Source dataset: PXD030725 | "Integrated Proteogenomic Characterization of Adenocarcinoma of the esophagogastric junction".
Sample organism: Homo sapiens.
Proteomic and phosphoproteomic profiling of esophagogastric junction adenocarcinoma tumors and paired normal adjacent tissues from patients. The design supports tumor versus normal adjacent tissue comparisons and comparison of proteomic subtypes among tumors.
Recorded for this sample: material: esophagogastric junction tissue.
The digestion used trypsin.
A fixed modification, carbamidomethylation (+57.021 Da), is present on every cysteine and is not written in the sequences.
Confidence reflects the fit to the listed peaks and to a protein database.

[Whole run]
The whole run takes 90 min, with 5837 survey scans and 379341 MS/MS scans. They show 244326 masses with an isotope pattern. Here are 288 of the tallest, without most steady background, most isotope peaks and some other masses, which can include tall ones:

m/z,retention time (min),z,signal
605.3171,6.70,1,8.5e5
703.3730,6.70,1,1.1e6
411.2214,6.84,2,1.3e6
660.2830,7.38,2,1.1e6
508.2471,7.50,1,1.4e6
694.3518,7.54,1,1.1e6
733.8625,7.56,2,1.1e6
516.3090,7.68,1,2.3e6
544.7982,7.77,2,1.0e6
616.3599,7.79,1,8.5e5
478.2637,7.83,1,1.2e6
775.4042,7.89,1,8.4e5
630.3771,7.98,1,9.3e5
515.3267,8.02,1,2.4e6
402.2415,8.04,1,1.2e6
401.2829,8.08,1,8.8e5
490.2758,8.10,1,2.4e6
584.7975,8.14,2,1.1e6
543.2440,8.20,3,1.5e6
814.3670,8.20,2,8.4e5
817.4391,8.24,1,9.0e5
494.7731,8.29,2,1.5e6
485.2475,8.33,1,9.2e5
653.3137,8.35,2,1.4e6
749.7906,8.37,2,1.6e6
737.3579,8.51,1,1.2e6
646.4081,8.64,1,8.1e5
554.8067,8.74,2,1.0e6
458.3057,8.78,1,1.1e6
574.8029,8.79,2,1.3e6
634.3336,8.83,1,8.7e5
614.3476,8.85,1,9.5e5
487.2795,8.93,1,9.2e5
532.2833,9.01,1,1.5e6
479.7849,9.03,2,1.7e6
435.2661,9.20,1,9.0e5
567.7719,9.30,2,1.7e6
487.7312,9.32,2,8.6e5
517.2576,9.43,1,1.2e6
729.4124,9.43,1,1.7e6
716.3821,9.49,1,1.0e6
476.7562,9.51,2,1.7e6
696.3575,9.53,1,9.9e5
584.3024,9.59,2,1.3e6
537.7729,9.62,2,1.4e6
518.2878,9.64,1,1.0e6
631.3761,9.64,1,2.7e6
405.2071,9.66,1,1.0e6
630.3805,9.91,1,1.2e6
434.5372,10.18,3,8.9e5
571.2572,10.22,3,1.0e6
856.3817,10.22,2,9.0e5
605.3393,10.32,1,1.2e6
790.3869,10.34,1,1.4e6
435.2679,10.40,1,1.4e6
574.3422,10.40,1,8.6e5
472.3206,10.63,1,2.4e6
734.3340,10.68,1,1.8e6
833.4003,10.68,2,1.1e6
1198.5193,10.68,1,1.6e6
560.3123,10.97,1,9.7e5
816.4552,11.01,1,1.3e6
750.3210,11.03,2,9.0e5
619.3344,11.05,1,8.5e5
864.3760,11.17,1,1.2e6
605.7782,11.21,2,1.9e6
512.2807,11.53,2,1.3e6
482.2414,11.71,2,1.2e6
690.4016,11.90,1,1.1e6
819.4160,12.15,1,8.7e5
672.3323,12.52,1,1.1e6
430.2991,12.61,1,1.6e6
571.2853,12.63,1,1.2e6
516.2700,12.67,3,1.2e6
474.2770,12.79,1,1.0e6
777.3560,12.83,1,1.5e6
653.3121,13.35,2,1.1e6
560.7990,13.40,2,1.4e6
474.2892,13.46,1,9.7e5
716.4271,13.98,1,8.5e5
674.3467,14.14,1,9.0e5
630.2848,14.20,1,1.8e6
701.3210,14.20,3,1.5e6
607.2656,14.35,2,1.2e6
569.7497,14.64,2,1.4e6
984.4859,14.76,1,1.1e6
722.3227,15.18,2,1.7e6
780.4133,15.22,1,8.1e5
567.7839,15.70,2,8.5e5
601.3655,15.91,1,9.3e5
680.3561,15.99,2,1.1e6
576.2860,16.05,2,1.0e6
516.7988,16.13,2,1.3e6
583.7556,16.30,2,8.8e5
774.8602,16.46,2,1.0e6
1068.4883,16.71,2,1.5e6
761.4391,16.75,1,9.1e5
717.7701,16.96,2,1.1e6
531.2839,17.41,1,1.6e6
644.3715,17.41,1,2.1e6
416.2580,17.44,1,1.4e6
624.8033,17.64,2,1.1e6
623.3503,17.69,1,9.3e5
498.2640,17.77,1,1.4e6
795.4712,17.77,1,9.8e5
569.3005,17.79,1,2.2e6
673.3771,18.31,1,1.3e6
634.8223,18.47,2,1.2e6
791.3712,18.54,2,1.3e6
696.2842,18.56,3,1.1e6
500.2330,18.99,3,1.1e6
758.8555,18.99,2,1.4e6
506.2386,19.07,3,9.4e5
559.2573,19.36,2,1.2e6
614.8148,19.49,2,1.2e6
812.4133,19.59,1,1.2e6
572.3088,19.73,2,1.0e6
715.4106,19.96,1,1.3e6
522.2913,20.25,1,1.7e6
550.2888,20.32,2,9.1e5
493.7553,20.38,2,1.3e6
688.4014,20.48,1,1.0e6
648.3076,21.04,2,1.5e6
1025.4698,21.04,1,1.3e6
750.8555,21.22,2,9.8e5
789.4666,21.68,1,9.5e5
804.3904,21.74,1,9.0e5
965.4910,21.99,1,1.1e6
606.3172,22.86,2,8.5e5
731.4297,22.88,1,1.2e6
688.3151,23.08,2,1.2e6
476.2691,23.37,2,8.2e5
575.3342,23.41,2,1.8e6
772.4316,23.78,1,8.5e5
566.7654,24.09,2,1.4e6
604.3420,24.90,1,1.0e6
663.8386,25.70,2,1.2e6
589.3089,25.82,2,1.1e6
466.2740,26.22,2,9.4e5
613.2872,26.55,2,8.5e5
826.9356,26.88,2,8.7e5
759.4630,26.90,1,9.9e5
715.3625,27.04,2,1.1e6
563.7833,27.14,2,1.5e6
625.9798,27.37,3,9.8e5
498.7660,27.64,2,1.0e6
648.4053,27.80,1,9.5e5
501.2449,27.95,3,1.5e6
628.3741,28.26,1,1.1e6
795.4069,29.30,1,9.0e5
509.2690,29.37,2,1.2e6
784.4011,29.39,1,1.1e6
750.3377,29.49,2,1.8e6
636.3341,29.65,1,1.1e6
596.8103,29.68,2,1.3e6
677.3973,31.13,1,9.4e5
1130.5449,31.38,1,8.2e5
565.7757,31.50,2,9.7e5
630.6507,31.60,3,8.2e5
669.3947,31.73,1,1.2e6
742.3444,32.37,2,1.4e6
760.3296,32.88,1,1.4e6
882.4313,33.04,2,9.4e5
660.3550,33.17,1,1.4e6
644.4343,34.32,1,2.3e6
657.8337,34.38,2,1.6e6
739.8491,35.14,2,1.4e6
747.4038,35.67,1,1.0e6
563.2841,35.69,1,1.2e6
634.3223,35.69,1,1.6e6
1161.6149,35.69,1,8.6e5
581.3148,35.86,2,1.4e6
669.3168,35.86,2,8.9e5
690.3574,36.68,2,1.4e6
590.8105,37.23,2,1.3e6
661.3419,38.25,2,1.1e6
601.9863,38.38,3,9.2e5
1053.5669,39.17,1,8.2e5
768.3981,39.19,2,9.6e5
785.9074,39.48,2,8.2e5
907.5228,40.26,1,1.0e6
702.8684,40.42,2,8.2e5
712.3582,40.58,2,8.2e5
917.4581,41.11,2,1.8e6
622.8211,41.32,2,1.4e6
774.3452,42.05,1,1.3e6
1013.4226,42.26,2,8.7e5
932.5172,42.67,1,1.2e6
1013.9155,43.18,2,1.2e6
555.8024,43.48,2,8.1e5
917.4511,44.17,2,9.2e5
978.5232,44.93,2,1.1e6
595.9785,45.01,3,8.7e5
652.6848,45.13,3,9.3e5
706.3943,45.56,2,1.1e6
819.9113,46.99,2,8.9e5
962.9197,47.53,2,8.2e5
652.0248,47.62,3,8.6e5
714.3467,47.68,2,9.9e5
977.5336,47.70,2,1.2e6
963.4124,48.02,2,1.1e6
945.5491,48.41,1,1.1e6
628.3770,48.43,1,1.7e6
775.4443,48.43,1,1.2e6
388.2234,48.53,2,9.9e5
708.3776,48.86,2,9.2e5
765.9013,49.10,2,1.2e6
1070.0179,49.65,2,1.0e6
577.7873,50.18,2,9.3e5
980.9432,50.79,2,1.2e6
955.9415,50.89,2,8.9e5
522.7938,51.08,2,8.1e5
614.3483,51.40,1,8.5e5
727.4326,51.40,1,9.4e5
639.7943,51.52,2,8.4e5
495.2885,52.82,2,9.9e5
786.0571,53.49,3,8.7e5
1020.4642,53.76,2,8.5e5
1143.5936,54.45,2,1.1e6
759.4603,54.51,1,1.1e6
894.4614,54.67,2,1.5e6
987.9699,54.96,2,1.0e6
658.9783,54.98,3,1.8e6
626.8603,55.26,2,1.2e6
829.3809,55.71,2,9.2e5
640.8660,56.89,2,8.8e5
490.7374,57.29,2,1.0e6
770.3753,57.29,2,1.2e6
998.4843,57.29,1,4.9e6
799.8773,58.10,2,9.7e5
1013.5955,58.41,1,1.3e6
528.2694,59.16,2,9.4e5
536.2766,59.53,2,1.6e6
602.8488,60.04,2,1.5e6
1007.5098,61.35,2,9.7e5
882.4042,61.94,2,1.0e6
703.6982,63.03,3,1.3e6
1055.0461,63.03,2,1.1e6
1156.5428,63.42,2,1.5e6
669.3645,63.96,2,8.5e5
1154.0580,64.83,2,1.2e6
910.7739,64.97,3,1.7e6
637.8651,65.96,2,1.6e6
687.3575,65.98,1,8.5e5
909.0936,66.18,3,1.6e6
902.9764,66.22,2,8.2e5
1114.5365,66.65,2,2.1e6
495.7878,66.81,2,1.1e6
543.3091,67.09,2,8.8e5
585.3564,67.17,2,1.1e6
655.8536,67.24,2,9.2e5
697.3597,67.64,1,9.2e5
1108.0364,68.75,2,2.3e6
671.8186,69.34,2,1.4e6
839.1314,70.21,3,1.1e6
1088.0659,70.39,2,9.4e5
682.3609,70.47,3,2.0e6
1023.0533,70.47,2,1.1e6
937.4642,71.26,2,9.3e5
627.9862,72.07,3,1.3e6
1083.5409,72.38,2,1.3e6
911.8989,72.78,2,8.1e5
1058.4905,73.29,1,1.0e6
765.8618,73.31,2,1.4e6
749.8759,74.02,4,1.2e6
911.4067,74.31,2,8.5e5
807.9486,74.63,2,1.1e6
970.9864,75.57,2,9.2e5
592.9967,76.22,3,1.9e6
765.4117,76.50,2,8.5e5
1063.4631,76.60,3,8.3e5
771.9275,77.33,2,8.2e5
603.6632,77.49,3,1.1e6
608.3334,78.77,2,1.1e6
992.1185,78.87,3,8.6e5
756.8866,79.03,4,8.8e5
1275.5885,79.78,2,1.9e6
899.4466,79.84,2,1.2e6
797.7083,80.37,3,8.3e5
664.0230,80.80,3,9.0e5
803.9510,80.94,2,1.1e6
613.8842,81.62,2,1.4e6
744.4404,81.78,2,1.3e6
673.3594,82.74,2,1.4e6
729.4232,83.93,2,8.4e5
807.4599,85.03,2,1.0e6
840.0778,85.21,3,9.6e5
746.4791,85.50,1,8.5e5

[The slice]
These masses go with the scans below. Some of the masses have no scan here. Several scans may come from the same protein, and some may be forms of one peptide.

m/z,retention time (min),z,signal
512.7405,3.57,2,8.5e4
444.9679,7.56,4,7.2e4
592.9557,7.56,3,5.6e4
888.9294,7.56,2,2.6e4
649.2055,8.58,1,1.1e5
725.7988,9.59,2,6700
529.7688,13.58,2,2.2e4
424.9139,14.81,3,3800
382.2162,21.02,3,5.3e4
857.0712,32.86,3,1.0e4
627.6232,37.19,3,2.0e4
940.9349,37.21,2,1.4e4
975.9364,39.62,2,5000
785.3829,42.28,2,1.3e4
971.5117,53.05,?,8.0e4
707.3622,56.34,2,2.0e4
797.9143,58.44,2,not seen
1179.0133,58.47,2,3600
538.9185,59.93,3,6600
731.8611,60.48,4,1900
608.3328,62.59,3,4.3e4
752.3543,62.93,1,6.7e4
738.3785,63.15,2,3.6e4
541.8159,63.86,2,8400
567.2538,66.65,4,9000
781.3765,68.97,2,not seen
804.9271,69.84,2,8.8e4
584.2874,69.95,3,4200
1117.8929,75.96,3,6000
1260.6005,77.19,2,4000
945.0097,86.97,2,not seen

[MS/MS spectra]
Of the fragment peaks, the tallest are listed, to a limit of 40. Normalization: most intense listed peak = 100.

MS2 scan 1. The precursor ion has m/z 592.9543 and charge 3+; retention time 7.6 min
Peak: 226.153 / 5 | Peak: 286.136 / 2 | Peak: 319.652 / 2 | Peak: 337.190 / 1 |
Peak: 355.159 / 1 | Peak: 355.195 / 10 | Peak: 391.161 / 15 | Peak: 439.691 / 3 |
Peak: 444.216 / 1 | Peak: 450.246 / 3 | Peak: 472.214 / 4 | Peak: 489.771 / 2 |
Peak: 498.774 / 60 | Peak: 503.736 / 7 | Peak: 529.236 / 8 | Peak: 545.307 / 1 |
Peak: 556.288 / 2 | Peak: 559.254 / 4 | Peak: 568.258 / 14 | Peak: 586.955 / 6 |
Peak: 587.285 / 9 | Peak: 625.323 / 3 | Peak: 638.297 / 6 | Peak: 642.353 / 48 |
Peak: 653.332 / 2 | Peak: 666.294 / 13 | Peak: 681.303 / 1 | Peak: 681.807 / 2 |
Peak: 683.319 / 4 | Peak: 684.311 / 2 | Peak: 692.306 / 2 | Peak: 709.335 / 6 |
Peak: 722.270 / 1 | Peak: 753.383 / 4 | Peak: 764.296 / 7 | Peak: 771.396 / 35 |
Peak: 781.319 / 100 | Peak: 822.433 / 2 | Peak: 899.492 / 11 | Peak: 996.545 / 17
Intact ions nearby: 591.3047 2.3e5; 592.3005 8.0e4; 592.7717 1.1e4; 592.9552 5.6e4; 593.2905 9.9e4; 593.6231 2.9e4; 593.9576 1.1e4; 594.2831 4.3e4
First choice: RGEEGHDPKEPEQLR
ID confidence: 99%
From: Heterogeneous nuclear ribonucleoprotein A3 (HNRNPA3, P51991)
Peak annotations: b7 (781.319); y8++ (498.774); y5 (642.353); y6 (771.396); y8 (996.545); b7++ (391.161); b10++ (568.258); b6 (666.294); y7 (899.492); int(PKE) (355.195); parent-NH3+++ (587.285); b5 (529.236); b7-NH3 (764.296); b9++ (503.736); parent-H2O+++ (586.955); y12-NH3++ (709.335); a6 (638.297); int(PK) (226.153); b10-H2O++ (559.254); b4 (472.214); y6-H2O (753.383); y7++ (450.246); b8++ (439.691); y5-NH3 (625.323); y8-H2O++ (489.771); y9++ (556.288); y11++ (653.332); b12++ 13C (681.807); int(PEQ) (355.159); y4 (545.307); b12++ (681.303); a4 (444.216)

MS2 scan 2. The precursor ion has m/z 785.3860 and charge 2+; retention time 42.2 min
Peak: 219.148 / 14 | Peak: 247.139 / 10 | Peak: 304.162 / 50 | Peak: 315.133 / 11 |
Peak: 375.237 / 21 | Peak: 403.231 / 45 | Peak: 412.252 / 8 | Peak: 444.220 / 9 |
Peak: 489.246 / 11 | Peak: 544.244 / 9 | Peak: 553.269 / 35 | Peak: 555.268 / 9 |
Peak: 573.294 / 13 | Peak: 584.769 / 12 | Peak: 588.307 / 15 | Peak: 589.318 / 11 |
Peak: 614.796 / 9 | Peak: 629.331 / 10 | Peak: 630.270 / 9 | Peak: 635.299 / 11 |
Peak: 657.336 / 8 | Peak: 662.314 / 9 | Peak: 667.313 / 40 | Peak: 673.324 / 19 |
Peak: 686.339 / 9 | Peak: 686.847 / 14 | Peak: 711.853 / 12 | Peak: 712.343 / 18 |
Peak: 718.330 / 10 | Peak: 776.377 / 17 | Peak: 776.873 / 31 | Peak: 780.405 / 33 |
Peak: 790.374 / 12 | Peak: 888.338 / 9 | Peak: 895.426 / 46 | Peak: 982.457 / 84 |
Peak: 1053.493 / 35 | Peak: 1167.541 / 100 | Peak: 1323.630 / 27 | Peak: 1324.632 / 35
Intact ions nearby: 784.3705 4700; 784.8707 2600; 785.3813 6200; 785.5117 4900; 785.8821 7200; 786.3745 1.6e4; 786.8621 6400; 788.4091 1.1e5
First choice: FVGVNASDINYSAGR
ID confidence: 99%
From: Prostaglandin reductase 3 (PTGR3, Q8N4Q0)
Peak annotations: y11 (1167.541); y9 (982.457); b3 (304.162); y8 (895.426); b4 (403.231); y6 (667.313); y10 (1053.493); y5 (553.269); y13 13C (1324.632); y7 (780.405); parent-NH3++ (776.873); y13 (1323.630); a4 (375.237); parent-H2O++ (776.377); b6 (588.307); a2 (219.148); y14++ (711.853); b8 (790.374); b2 (247.139); y13++ (662.314); b7-H2O (657.336)

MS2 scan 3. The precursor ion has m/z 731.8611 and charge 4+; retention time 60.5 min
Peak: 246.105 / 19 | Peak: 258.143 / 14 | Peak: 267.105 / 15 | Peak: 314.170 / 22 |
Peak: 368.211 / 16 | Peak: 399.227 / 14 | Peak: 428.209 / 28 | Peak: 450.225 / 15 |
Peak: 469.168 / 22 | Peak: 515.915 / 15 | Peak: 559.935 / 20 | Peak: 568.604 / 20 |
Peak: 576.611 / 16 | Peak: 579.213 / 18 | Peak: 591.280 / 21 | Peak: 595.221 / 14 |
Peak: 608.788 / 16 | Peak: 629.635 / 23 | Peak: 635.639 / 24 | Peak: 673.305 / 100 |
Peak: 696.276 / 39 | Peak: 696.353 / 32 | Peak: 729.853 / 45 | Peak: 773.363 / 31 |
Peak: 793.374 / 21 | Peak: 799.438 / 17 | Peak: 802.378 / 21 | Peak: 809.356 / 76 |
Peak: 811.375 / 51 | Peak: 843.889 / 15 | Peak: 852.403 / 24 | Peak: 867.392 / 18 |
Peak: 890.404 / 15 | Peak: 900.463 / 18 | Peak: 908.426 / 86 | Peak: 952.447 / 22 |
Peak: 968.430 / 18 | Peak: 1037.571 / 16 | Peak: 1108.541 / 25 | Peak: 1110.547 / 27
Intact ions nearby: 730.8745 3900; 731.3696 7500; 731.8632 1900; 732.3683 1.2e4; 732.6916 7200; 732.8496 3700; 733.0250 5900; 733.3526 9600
First choice: HEILQSHGQDAELSGTLSLVLTQCCK
ID confidence: 99%
From: E3 ubiquitin-protein transferase RMND5A (RMND5A, Q9H871)
Peak annotations: b12++ (673.305); y7 (908.426); y6 (809.356); y22+++ (811.375); b13++ (729.853); y5 (696.276); b14++ (773.363); y9 (1108.541); b16++ (852.403); int(AEL) (314.170); b18++ (952.447); b15-NH3++ (793.374); b16+++ (568.604); int(SGT) (246.105); b11++ (608.788); y7-H2O (890.404); b16-NH3++ (843.889); b2 (267.105); b14+++ (515.915); int(LSG) (258.143); y4 (595.221)

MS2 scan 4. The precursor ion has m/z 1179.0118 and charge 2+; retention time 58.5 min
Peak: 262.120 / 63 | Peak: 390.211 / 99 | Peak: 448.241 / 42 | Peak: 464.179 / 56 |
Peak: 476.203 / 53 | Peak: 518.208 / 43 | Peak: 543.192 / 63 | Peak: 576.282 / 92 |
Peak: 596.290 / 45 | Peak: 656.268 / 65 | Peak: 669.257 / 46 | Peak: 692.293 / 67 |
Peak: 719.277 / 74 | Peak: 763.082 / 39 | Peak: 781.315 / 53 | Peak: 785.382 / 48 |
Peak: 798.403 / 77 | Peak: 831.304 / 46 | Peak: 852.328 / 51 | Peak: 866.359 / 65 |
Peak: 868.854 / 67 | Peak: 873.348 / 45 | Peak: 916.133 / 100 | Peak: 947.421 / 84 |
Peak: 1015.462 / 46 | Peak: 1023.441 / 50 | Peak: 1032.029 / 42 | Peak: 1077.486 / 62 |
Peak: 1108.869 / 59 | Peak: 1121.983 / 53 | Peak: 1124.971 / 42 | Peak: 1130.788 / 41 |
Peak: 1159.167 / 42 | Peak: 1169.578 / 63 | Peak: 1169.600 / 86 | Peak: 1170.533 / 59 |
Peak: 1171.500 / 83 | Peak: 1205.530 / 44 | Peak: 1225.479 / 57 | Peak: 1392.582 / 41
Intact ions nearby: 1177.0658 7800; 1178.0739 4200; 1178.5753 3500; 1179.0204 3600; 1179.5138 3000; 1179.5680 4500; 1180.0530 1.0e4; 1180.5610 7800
First choice: NFDSDISSVGIDGCWQADSQR
ID confidence: 90%
From: E3 ubiquitin-protein transferase RMND5A (RMND5A, Q9H871)
Peak annotations: y3 (390.211); y5 (576.282); y17++ (947.421); b6 (692.293); b8 (866.359); b2 (262.120); b4 (464.179); y20++ (1121.983); y12 (1392.582)

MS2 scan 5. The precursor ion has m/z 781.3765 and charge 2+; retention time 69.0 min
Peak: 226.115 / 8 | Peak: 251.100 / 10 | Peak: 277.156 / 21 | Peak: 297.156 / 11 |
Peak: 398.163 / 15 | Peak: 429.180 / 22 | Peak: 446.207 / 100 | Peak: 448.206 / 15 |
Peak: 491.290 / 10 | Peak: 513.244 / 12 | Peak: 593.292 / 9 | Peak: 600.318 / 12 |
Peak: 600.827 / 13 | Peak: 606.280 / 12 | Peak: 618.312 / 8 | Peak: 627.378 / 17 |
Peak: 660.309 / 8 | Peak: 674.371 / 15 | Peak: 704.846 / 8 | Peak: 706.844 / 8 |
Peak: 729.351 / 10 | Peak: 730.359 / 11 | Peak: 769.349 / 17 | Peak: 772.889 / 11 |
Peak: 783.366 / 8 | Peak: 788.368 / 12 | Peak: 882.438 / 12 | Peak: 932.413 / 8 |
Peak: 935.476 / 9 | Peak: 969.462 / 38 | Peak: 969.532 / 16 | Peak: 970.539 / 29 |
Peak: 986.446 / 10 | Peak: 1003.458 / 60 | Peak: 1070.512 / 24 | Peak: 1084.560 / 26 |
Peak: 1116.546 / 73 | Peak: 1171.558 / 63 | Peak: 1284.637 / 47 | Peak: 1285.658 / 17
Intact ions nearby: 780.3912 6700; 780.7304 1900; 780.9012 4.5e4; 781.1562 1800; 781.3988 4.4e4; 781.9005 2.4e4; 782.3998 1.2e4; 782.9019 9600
First choice: HFLDFQGSAIPQAM
ID confidence: 99%
From: Prostaglandin reductase 3 (PTGR3, Q8N4Q0)
Peak annotations: y4 (446.207); b10 (1116.546); b9 (1003.458); y4-NH3 (429.180); b4 (513.244); b6 (788.368); int(PQA) (297.156); b9-NH3 (986.446); b13++ (706.844); b5 (660.309); b8 (932.413)

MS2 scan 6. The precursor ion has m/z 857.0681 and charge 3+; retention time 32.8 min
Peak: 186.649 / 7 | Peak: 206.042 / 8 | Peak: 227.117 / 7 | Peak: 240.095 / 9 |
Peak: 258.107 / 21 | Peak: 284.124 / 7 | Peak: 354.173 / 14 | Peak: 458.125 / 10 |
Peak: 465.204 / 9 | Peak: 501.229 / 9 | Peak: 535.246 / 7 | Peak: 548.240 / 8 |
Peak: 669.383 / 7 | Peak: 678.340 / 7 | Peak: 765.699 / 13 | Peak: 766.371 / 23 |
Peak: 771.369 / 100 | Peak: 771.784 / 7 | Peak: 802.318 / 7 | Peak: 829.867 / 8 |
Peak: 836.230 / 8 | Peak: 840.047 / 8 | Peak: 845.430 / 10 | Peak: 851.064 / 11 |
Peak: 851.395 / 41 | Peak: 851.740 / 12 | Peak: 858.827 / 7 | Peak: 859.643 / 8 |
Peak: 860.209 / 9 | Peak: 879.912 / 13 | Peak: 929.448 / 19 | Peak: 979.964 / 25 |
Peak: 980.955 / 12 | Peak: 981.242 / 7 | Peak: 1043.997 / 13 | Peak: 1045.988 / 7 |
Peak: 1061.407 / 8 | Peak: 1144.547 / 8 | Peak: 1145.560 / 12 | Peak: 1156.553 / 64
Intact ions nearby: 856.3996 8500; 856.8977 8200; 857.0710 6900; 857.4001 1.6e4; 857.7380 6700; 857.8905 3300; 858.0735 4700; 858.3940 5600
First choice: EQPQQTVIADHSLSASHMETTMK
ID confidence: 90%
From: THO complex subunit 5 (THOC5, Q13769)
Peak annotations: y21+++ (771.369); y21++ (1156.553); parent-NH3+++ (851.395); y18++ (979.964); b2 (258.107); y17++ (929.448); y19++ (1043.997); y16++ (879.912); b18++ (980.955); parent-H2O+++ (851.064); b2-H2O (240.095); b4-H2O (465.204)

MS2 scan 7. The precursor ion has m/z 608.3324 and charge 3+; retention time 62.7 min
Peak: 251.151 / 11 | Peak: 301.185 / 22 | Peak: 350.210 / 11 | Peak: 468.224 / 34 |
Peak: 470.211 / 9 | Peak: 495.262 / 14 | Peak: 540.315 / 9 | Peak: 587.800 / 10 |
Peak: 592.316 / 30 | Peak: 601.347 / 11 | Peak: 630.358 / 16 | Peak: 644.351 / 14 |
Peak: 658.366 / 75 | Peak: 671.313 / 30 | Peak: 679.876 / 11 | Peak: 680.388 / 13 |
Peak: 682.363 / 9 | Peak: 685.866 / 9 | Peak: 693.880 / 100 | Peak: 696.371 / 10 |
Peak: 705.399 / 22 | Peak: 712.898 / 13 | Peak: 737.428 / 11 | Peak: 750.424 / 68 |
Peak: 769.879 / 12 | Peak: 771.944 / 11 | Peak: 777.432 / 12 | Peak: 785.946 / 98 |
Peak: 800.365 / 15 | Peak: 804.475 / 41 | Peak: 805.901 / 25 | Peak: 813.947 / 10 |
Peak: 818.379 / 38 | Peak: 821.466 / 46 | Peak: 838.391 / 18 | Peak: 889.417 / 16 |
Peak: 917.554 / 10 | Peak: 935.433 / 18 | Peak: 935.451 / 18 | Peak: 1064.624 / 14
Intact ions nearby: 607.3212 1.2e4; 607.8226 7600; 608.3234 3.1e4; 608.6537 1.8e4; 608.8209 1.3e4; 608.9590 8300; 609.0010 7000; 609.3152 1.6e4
First choice: VLHNQLVLFHNAIAAY
ID confidence: 99%
From: Arfaptin-1 (ARFIP1, P53367)
Peak annotations: b12++ (693.880); b14++ (785.946); b11++ (658.366); b13++ (750.424); b15++ (821.466); b7 (804.475); b5 (592.316); b6 (705.399); y8-NH3 (889.417); b9 (1064.624); b14-NH3++ (777.432); b10++ (601.347); int(LH) (251.151); b8 (917.554); int(FHNA) (470.211)

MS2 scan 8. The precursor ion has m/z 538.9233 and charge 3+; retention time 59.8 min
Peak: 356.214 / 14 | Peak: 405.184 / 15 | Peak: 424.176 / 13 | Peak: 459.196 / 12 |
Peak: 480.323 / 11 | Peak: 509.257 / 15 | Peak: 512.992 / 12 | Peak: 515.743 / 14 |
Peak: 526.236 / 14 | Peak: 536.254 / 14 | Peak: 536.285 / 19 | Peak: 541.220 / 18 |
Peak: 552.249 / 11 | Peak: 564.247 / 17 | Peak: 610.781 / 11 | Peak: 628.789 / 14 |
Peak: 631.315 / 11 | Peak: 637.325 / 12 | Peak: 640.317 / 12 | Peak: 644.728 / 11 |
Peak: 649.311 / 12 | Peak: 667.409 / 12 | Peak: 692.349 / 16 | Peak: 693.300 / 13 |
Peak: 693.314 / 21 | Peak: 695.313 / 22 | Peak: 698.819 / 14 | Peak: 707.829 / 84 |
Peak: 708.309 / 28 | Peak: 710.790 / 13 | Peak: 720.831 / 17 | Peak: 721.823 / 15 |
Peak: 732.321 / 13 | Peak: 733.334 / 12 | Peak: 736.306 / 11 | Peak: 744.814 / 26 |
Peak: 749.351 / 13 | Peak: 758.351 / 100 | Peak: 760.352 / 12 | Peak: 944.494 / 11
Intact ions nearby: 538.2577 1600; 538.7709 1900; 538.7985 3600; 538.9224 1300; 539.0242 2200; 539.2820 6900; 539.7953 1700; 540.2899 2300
First choice: none found

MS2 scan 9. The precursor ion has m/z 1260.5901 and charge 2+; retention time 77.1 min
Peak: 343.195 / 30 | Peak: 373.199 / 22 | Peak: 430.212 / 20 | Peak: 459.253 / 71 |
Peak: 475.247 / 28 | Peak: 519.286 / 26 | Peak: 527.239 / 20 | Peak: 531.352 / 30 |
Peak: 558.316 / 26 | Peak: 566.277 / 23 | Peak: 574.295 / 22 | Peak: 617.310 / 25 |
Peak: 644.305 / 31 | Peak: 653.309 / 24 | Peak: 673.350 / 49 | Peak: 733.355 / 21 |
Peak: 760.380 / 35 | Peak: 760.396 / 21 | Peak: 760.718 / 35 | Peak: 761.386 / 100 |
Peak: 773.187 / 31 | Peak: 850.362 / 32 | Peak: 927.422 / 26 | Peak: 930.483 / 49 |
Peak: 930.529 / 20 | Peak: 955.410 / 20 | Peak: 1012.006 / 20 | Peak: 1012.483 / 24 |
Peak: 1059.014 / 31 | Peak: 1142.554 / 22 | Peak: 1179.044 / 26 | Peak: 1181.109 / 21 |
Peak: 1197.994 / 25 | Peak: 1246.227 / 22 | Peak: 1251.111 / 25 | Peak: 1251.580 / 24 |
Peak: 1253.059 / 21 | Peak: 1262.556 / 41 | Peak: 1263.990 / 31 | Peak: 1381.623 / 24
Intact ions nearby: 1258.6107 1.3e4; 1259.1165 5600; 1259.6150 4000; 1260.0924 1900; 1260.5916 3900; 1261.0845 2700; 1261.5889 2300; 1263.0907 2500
First choice: QGMLDVAEELCQESGLSVDPSQK
ID confidence: 90%
From: E3 ubiquitin-protein transferase RMND5A (RMND5A, Q9H871)
Peak annotations: y4 (459.253); y6 (673.350); y9 (930.483); y7 (760.380); b6 (644.305); parent-H2O++ (1251.580); y5 (574.295); b4 (430.212); b9-H2O (955.410)

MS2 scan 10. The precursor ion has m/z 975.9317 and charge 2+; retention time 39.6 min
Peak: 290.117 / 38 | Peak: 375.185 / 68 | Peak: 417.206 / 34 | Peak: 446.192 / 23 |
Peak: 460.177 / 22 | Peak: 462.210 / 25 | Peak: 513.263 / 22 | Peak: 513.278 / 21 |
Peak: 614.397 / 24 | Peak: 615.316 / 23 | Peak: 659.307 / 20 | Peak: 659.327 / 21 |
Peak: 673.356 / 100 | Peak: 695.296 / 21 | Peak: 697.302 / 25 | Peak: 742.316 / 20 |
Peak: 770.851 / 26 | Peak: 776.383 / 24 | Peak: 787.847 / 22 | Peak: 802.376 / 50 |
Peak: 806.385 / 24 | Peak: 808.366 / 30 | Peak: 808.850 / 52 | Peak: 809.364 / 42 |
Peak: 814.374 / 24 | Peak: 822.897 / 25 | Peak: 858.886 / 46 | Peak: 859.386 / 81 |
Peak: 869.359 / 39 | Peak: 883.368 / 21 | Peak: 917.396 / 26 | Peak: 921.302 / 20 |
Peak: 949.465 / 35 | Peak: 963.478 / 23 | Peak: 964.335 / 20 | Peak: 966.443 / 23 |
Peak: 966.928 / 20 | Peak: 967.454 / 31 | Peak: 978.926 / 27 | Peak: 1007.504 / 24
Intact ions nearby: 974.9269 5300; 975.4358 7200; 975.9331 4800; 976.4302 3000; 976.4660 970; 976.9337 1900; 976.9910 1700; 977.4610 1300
First choice: no reliable match

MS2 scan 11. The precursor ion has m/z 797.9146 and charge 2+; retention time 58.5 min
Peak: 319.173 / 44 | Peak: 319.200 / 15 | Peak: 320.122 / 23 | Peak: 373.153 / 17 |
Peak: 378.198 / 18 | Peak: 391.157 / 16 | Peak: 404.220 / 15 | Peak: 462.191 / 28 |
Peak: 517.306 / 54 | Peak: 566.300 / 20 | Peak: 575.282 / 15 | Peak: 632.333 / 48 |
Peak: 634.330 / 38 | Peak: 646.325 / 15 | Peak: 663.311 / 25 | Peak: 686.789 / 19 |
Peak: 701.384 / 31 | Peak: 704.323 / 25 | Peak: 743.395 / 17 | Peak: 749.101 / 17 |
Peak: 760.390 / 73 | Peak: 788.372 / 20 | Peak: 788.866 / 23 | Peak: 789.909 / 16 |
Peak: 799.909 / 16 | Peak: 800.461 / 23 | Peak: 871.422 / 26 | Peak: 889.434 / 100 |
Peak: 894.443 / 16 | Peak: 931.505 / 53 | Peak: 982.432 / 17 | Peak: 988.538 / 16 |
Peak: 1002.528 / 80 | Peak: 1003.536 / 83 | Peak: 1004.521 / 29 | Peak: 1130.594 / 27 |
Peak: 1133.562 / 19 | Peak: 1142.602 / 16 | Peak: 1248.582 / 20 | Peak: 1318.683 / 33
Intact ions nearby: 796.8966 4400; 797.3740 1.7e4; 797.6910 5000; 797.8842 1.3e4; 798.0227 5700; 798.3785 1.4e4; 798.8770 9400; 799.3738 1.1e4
First choice: YLTSQAMVDNLALR
ID confidence: 99%
From: Enoyl-CoA hydratase domain-containing protein 3, mitochondrial (ECHDC3, Q96DC8)
Peak annotations: y9 13C (1003.536); y9 (1002.528); y8 (931.505); y12 (1318.683); y6 (701.384); y10 (1130.594); y7 (800.461); b3 (378.198); b8 (894.443); b5-H2O (575.282); b6-H2O (646.325)

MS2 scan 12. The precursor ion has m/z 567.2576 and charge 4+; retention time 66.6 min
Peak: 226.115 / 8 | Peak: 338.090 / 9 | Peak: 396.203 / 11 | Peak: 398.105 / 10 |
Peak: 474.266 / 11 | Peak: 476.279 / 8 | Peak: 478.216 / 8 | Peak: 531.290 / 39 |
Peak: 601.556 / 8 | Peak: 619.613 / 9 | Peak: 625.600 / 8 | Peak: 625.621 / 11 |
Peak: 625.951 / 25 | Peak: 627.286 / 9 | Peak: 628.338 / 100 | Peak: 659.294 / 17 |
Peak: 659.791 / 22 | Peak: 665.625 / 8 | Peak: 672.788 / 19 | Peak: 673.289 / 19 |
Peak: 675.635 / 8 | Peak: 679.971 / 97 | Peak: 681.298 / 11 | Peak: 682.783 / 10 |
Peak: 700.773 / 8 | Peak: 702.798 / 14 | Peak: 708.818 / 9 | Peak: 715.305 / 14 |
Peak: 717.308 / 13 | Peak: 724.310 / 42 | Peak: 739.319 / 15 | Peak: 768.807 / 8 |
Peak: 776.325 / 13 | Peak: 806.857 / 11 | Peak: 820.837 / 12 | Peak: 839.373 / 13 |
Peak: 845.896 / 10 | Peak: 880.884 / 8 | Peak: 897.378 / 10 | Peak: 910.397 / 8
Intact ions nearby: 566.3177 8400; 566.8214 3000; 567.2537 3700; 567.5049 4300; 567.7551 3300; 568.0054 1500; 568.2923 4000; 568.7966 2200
First choice: unidentified

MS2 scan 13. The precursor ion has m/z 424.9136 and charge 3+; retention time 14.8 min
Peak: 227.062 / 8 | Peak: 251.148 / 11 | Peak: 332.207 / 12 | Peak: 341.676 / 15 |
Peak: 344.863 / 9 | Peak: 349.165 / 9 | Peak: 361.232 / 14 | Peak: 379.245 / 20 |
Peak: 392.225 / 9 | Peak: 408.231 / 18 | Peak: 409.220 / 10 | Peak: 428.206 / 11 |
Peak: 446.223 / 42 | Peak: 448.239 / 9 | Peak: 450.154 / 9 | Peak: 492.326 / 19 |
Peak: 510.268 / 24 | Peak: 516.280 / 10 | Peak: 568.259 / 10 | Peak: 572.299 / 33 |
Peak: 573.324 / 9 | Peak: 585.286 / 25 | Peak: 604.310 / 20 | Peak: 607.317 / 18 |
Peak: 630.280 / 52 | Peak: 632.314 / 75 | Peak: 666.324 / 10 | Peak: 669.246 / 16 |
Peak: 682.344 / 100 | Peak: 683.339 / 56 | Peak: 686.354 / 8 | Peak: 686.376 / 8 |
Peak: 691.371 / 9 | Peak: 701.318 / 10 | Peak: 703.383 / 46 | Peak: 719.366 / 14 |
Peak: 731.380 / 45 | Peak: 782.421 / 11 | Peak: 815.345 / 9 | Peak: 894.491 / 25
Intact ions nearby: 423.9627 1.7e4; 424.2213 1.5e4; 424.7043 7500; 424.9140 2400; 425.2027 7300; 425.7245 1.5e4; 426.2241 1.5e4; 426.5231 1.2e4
First choice: KIHLVPCHLR
ID confidence: 99%
From: Aromatic-L-amino-acid decarboxylase (DDC, P20711)
Peak annotations: y5 (682.344); y4 (585.286); y7 (894.491); b3 (379.245); b4 (492.326); y3-NH3 (408.231); y5++ (341.676); b3-H2O (361.232); y4-NH3 (568.259); y8++ (516.280)

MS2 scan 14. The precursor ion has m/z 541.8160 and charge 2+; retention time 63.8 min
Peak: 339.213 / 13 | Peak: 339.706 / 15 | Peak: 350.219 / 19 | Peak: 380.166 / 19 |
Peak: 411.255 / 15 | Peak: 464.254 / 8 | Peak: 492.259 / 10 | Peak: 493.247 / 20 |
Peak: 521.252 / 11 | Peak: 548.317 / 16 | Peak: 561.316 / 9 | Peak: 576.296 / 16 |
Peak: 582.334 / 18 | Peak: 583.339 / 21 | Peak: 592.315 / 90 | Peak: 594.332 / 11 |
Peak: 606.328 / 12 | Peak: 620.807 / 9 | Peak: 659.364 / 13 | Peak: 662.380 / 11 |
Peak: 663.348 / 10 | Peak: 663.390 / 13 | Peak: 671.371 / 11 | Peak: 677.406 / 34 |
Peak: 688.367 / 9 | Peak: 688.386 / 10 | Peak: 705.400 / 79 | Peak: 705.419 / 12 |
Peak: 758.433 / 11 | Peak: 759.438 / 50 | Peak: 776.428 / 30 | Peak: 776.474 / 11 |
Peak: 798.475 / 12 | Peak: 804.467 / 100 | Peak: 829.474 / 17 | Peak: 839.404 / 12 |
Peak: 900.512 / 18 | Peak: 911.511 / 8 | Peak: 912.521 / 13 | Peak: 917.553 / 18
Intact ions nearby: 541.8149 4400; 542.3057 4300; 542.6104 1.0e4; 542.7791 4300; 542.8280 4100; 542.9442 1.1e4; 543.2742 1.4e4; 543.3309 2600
Against scan 7, this peptide measures about 740.36 Da lighter. Shared peaks include scan 7's b5, b6, b7 and b8.
First choice: VLHNQLVLF
ID confidence: 99%
From: Arfaptin-1 (ARFIP1, P53367)
Peak annotations: b7 (804.467); b5 (592.315); b6 (705.400); a6 (677.406); int(LHNQ) (493.247); int(HNQ) (380.166); b3 (350.219); b8 (917.553); a7 (776.474); b6-NH3 (688.367); b4 (464.254)

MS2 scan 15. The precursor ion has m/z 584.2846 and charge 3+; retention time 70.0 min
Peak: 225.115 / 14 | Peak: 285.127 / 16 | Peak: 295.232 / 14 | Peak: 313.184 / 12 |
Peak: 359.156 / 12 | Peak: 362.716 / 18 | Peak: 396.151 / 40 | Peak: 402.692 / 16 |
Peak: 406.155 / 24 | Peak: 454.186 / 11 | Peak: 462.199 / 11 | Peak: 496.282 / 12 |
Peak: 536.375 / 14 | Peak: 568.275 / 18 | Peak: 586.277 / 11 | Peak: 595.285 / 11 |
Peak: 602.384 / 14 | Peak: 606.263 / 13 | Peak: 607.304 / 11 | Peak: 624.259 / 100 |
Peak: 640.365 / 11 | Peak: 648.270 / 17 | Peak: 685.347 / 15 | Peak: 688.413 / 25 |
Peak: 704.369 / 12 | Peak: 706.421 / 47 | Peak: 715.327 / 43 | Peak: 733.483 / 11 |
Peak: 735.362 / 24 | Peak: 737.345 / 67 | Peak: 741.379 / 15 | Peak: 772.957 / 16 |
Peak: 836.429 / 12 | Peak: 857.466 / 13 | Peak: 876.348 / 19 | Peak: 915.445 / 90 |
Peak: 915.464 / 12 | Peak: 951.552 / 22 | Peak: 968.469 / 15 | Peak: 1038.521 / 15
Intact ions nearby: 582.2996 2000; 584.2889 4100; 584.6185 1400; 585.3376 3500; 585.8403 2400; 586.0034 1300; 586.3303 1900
First choice: HEEIDLVSLEEFYK
ID confidence: 90%
From: THO complex subunit 5 (THOC5, Q13769)
Peak annotations: b5 (624.259); y7 (915.445); b6 (737.345); y5 (715.327); b3 (396.151); y4-H2O (568.275)

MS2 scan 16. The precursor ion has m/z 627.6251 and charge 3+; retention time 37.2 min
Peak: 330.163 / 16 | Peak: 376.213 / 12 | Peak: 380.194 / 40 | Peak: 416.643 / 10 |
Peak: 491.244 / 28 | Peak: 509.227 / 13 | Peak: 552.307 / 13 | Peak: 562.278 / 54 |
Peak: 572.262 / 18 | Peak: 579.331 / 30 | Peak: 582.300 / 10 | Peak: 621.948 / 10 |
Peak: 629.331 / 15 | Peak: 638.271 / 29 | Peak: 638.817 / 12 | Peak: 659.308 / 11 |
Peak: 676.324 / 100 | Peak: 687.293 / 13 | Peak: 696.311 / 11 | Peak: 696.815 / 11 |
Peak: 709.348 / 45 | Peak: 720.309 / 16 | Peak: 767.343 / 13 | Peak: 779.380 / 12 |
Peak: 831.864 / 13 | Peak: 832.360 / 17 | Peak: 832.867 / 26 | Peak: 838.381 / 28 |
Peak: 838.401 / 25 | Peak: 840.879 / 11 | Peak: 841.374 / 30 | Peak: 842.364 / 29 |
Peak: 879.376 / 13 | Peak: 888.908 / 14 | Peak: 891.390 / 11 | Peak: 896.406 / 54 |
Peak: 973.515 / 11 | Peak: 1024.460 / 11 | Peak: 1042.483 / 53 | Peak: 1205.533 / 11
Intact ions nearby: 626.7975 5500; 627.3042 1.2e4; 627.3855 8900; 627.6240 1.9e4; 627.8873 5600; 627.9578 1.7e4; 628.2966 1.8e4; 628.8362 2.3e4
First choice: SLELHEEFGYNADTQK
ID confidence: 99%
From: Arfaptin-1 (ARFIP1, P53367)
Peak annotations: y6 (676.324); y8 (896.406); y5 (562.278); b9 (1042.483); b6 (709.348); int(ELH) (380.194); y4 (491.244); y14-NH3++ 13C (832.867); b7 (838.401); y14-NH3++ (832.360); b3 (330.163); y15-NH3++ (888.908); y14-H2O++ (831.864); b12-NH3++ (687.293); y13-H2O++ (767.343); y8-NH3 (879.376); y3 (376.213); y14++ (840.879); b9-H2O (1024.460); y6-NH3 (659.308); b10 (1205.533); parent-NH3+++ (621.948)

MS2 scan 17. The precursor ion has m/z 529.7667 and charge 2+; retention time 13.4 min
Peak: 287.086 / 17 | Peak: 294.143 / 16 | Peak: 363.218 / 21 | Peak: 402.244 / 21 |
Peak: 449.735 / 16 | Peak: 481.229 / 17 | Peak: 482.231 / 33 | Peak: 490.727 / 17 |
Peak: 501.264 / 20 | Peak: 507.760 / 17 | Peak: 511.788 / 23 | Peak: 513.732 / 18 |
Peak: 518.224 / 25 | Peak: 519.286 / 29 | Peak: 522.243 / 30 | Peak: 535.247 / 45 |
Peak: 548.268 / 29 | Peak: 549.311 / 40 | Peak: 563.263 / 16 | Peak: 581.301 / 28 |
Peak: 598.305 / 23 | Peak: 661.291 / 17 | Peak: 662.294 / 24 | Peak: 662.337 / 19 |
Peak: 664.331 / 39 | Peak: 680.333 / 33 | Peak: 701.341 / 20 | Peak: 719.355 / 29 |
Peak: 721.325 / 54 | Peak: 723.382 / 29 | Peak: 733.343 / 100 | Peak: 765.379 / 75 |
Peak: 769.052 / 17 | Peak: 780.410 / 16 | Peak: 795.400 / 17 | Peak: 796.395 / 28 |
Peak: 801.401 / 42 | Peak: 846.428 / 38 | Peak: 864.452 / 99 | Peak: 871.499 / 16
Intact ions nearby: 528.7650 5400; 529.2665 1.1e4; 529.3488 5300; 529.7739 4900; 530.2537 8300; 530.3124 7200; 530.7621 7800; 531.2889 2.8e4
First choice: GHVTGIDMTK
ID confidence: 99%
From: Arsenite methyltransferase (AS3MT, Q9HBK9)
Peak annotations: y8 (864.452); y7 (765.379); y6 (664.331); b7 (680.333)

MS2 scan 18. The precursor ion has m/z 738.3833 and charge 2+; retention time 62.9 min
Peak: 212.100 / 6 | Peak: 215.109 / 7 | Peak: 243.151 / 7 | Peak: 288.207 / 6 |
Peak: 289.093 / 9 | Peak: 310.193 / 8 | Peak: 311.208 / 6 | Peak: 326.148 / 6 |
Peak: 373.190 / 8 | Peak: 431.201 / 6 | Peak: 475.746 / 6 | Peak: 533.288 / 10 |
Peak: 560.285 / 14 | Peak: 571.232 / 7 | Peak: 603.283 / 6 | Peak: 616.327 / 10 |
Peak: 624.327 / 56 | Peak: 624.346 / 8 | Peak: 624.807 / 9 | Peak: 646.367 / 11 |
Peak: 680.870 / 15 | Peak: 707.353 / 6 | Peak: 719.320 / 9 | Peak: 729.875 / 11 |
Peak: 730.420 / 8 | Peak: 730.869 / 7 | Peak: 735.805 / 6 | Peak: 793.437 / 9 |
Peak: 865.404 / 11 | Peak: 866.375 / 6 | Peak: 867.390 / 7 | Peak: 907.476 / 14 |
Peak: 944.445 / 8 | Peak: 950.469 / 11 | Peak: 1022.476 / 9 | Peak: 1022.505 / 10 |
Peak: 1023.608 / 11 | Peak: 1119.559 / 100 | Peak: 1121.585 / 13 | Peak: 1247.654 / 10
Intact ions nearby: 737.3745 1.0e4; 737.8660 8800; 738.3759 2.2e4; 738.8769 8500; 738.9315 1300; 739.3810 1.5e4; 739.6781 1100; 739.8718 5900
First choice: DIKPDNFLMGIGR
ID confidence: 99%
From: Casein kinase I isoform alpha (CSNK1A1, P48729)
Peak annotations: y10 (1119.559); y11++ (624.327); y12++ (680.870); y10++ (560.285); y8 (907.476); y6 (646.367); parent-NH3++ (729.875); y11 (1247.654); y5 (533.288); y9 (1022.505); y7 (793.437)

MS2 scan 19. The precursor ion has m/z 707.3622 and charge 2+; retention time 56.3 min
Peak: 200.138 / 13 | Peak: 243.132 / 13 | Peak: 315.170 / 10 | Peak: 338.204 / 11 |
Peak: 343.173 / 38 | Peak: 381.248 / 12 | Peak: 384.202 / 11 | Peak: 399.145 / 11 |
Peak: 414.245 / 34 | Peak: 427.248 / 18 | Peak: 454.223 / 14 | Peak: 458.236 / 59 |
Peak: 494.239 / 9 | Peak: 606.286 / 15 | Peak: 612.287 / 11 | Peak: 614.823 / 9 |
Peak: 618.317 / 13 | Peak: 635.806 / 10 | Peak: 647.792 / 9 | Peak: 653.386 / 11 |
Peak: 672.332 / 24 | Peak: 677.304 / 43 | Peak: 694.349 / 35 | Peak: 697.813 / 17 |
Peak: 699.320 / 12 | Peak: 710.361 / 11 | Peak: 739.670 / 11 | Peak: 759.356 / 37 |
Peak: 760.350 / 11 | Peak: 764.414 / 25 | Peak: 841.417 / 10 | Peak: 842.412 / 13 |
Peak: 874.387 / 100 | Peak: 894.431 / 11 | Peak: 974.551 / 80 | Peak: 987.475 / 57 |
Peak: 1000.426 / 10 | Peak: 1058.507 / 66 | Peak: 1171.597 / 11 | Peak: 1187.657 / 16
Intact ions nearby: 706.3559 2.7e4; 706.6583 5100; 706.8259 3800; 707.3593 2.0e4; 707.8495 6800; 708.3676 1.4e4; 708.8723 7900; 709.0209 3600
First choice: ELLALDSVDPEGR
ID confidence: 99%
From: BAG family molecular chaperone regulator 3 (BAG3, O95817)
Peak annotations: y8 (874.387); y10 (1058.507); y4 (458.236); y9 (987.475); y3-H2O (343.173); y7 (759.356); y6 (672.332); b4 (427.248); b2 (243.132); b3-H2O (338.204); y11 (1171.597); y9++ (494.239)

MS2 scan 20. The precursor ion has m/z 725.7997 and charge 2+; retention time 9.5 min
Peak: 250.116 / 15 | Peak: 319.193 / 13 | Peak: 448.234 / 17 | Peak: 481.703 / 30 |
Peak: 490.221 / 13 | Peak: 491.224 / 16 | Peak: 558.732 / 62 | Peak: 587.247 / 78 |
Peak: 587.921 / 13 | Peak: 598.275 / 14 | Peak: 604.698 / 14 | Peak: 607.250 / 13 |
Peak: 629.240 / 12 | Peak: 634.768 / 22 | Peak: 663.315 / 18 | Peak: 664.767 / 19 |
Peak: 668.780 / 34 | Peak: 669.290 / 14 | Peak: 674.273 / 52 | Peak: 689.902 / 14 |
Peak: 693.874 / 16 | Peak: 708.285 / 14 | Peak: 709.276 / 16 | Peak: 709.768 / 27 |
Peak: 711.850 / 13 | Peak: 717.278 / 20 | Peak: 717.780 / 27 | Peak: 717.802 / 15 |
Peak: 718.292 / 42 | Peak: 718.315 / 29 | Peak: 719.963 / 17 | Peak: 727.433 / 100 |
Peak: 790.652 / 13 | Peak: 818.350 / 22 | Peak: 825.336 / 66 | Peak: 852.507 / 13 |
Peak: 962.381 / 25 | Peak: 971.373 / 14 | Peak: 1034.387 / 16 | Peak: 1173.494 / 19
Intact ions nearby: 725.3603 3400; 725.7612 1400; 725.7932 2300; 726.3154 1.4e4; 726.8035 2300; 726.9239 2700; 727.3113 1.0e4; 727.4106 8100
First choice: not identified

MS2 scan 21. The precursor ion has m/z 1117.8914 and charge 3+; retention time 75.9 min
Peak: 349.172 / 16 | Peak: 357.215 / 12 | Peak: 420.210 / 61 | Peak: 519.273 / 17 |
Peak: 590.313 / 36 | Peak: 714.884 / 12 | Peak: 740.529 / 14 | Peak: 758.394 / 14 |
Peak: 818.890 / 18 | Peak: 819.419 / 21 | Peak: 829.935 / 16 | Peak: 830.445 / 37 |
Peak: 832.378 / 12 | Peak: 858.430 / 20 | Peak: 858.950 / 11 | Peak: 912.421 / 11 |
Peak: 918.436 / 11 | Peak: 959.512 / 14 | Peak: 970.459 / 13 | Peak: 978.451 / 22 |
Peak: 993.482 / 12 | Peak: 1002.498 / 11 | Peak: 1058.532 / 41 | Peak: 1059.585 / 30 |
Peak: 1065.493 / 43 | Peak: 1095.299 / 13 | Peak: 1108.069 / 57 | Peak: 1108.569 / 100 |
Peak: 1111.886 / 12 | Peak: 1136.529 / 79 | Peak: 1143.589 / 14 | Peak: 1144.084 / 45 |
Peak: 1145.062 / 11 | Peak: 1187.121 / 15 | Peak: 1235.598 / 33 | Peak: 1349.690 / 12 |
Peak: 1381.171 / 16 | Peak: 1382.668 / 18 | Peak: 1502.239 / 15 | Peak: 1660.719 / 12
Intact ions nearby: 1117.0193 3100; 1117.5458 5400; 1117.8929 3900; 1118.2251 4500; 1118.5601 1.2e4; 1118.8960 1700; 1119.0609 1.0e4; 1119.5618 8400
First choice: NHP(+15.99)VPVIAM(+15.99)VNGLAAAAGCQLVASCDIAVASDK
ID confidence: 15%
Lower-ranked matches: NHPVP(+15.99)VIAM(+15.99)VNGLAAAAGCQLVASCDIAVASDK (15%)
The fragments leave the site open.
From: Enoyl-CoA hydratase domain-containing protein 3, mitochondrial (ECHDC3, Q96DC8), if the peptide is right
Peak annotations under the best match: b22++ (1108.569); y11 (1136.529); y4 (420.210); b23++ (1144.084); y10 (1065.493); y6 (590.313); y12 (1235.598); y9 (978.451); y15++ (818.890); y5 (519.273); b17++ (829.935); y3 (349.172); b30++ (1502.239); parent-H2O+++ (1111.886); b20-H2O++ (993.482); b20++ (1002.498); y18++ (918.436)

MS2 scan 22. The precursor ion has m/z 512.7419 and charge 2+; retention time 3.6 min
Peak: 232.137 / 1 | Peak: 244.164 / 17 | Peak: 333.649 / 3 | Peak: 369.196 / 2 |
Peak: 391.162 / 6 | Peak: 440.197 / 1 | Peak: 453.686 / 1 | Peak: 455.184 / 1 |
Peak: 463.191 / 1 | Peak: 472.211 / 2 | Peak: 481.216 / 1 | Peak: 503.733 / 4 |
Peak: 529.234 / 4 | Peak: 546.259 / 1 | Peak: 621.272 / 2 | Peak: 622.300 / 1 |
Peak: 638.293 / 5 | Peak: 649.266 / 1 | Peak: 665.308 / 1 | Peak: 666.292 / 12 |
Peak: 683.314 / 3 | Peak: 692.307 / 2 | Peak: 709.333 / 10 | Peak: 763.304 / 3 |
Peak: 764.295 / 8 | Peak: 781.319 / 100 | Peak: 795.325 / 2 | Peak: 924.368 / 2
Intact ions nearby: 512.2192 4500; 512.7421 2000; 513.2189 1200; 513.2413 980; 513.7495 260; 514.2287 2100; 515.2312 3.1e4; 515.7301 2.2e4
Against scan 1, the neutral mass is about 752.37 Da lighter. The peaks in common include that scan's b4, b5, b6, b7 and b7++.
First choice: RGEEGHDPK
ID confidence: 99%
From: Heterogeneous nuclear ribonucleoprotein A3 (HNRNPA3, P51991)
Peak annotations: b7 (781.319); y2 (244.164); b6 (666.292); b7-NH3 (764.295); b7++ (391.162); a6 (638.293); b5 (529.234); parent-H2O++ (503.733); b7-H2O (763.304); b6++ (333.649); b4 (472.211); b6-NH3 (649.266); b4-NH3 (455.184)

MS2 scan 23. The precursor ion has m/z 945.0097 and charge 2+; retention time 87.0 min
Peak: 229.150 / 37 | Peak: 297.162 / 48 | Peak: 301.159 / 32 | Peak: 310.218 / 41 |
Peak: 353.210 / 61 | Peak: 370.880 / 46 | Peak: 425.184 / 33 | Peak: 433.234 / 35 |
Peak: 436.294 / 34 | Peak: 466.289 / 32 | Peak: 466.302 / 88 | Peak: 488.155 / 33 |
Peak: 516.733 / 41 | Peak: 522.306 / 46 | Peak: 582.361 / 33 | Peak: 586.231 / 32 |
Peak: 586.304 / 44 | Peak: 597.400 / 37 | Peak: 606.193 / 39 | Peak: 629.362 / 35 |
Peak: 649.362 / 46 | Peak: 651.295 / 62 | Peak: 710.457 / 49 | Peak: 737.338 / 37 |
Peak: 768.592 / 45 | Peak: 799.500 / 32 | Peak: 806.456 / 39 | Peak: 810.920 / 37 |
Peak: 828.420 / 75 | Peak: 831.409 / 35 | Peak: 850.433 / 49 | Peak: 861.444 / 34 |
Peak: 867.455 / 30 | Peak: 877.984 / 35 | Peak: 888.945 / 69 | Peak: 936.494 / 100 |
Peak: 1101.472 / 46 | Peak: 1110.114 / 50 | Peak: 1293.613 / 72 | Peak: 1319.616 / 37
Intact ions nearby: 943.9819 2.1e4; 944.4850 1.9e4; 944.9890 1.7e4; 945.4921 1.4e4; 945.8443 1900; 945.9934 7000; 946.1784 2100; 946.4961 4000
First choice: VGILTLSDYVLELGHPY
ID confidence: 55%
Lower-ranked matches: PPSDLISRVRGYLEMR (15%)
More than one sequence is compatible with the scan.
From: THO complex subunit 5 (THOC5, Q13769), if the peptide is right
Peak annotations under the best match: parent-NH3++ (936.494); b5-H2O (466.302); y7 (828.420); y5 (586.304); b6 (597.400)

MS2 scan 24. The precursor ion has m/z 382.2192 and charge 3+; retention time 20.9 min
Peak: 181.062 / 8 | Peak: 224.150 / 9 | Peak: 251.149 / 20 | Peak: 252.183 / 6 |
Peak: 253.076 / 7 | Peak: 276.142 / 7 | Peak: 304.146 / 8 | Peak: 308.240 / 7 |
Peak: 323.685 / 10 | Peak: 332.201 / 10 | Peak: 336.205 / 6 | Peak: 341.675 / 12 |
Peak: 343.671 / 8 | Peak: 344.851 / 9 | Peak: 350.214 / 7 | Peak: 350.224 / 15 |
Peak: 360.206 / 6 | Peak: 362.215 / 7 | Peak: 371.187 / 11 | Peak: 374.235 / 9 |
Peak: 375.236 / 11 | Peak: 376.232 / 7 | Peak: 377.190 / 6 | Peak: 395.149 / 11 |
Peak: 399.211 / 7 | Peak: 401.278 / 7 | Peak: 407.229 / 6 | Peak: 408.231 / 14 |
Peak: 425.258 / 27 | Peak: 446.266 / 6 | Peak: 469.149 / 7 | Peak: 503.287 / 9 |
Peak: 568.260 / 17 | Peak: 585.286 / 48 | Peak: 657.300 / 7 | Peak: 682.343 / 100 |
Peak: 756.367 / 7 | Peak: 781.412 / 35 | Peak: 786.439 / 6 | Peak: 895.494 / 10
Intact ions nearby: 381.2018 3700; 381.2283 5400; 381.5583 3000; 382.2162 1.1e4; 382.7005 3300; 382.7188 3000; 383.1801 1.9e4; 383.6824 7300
Against scan 13, the neutral mass is about 128.08 Da lighter. Recurring here: that scan's y4, y5 and y5++.
First choice: IHLVPCHLR
ID confidence: 99%
From: Aromatic-L-amino-acid decarboxylase (DDC, P20711)
Peak annotations: y5 (682.343); y4 (585.286); y6 (781.412); y3 (425.258); b2 (251.149); y4-NH3 (568.260); y3-NH3 (408.231); y5++ (341.675); int(PCH) (395.149); int(HLV) (350.214)

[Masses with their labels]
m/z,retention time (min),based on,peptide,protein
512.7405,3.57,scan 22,RGEEGHDPK,HNRNPA3
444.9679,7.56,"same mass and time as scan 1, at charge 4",RGEEGHDPKEPEQLR,HNRNPA3
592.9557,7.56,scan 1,RGEEGHDPKEPEQLR,HNRNPA3
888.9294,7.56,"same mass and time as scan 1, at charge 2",RGEEGHDPKEPEQLR,HNRNPA3
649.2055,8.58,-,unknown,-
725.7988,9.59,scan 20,unknown,-
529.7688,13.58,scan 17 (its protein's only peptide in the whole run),GHVTGIDMTK,AS3MT (rests on one peptide)
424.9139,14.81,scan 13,KIHLVPCHLR,DDC
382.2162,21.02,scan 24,IHLVPCHLR,DDC
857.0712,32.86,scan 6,EQPQQTVIADHSLSASHMETTMK,THOC5
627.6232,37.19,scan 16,SLELHEEFGYNADTQK,ARFIP1
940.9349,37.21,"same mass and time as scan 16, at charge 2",SLELHEEFGYNADTQK,ARFIP1
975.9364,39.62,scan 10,unknown,-
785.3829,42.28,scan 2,FVGVNASDINYSAGR,PTGR3
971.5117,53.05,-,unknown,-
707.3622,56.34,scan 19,ELLALDSVDPEGR,BAG3
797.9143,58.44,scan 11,YLTSQAMVDNLALR,ECHDC3
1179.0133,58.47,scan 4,NFDSDISSVGIDGCWQADSQR,RMND5A
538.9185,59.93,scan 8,unknown,-
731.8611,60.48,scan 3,HEILQSHGQDAELSGTLSLVLTQCCK,RMND5A
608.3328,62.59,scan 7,VLHNQLVLFHNAIAAY,ARFIP1
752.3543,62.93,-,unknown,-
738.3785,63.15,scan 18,DIKPDNFLMGIGR,CSNK1A1
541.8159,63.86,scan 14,VLHNQLVLF,ARFIP1
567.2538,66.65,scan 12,unknown,-
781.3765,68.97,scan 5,HFLDFQGSAIPQAM,PTGR3
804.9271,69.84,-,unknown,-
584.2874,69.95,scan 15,HEEIDLVSLEEFYK,THOC5
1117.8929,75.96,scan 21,NHP(+15.99)VPVIAM(+15.99)VNGLAAAAGCQLVASCDIAVASDK (only a guess),"ECHDC3, if the peptide is right"
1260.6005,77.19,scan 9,QGMLDVAEELCQESGLSVDPSQK,RMND5A
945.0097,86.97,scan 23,VGILTLSDYVLELGHPY (uncertain),"THOC5, if the peptide is right"

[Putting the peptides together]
- Scans 1 and 22: 2 peptides of Heterogeneous nuclear ribonucleoprotein A3 (HNRNPA3, P51991). These scans cover residues 21-35 of its 378 residues.
- Scans 2 and 5: 2 peptides of Prostaglandin reductase 3 (PTGR3, Q8N4Q0). These scans cover residues 20-33 and 71-85 of its 377 residues.
- Scans 3, 4 and 9: 3 peptides of E3 ubiquitin-protein transferase RMND5A (RMND5A, Q9H871). These scans cover residues 41-66, 96-116 and 129-151 of its 391 residues.
- Scans 6 and 15: 2 peptides of THO complex subunit 5 (THOC5, Q13769). These scans cover residues 154-167 and 455-477 of its 683 residues. Scan 23 may belong here too.
- Scans 7, 14 and 16: 3 peptides of Arfaptin-1 (ARFIP1, P53367). These scans cover residues 207-222 and 325-340 of its 373 residues.
- Scans 13 and 24: 2 peptides of Aromatic-L-amino-acid decarboxylase (DDC, P20711). These scans cover residues 432-441 of its 480 residues.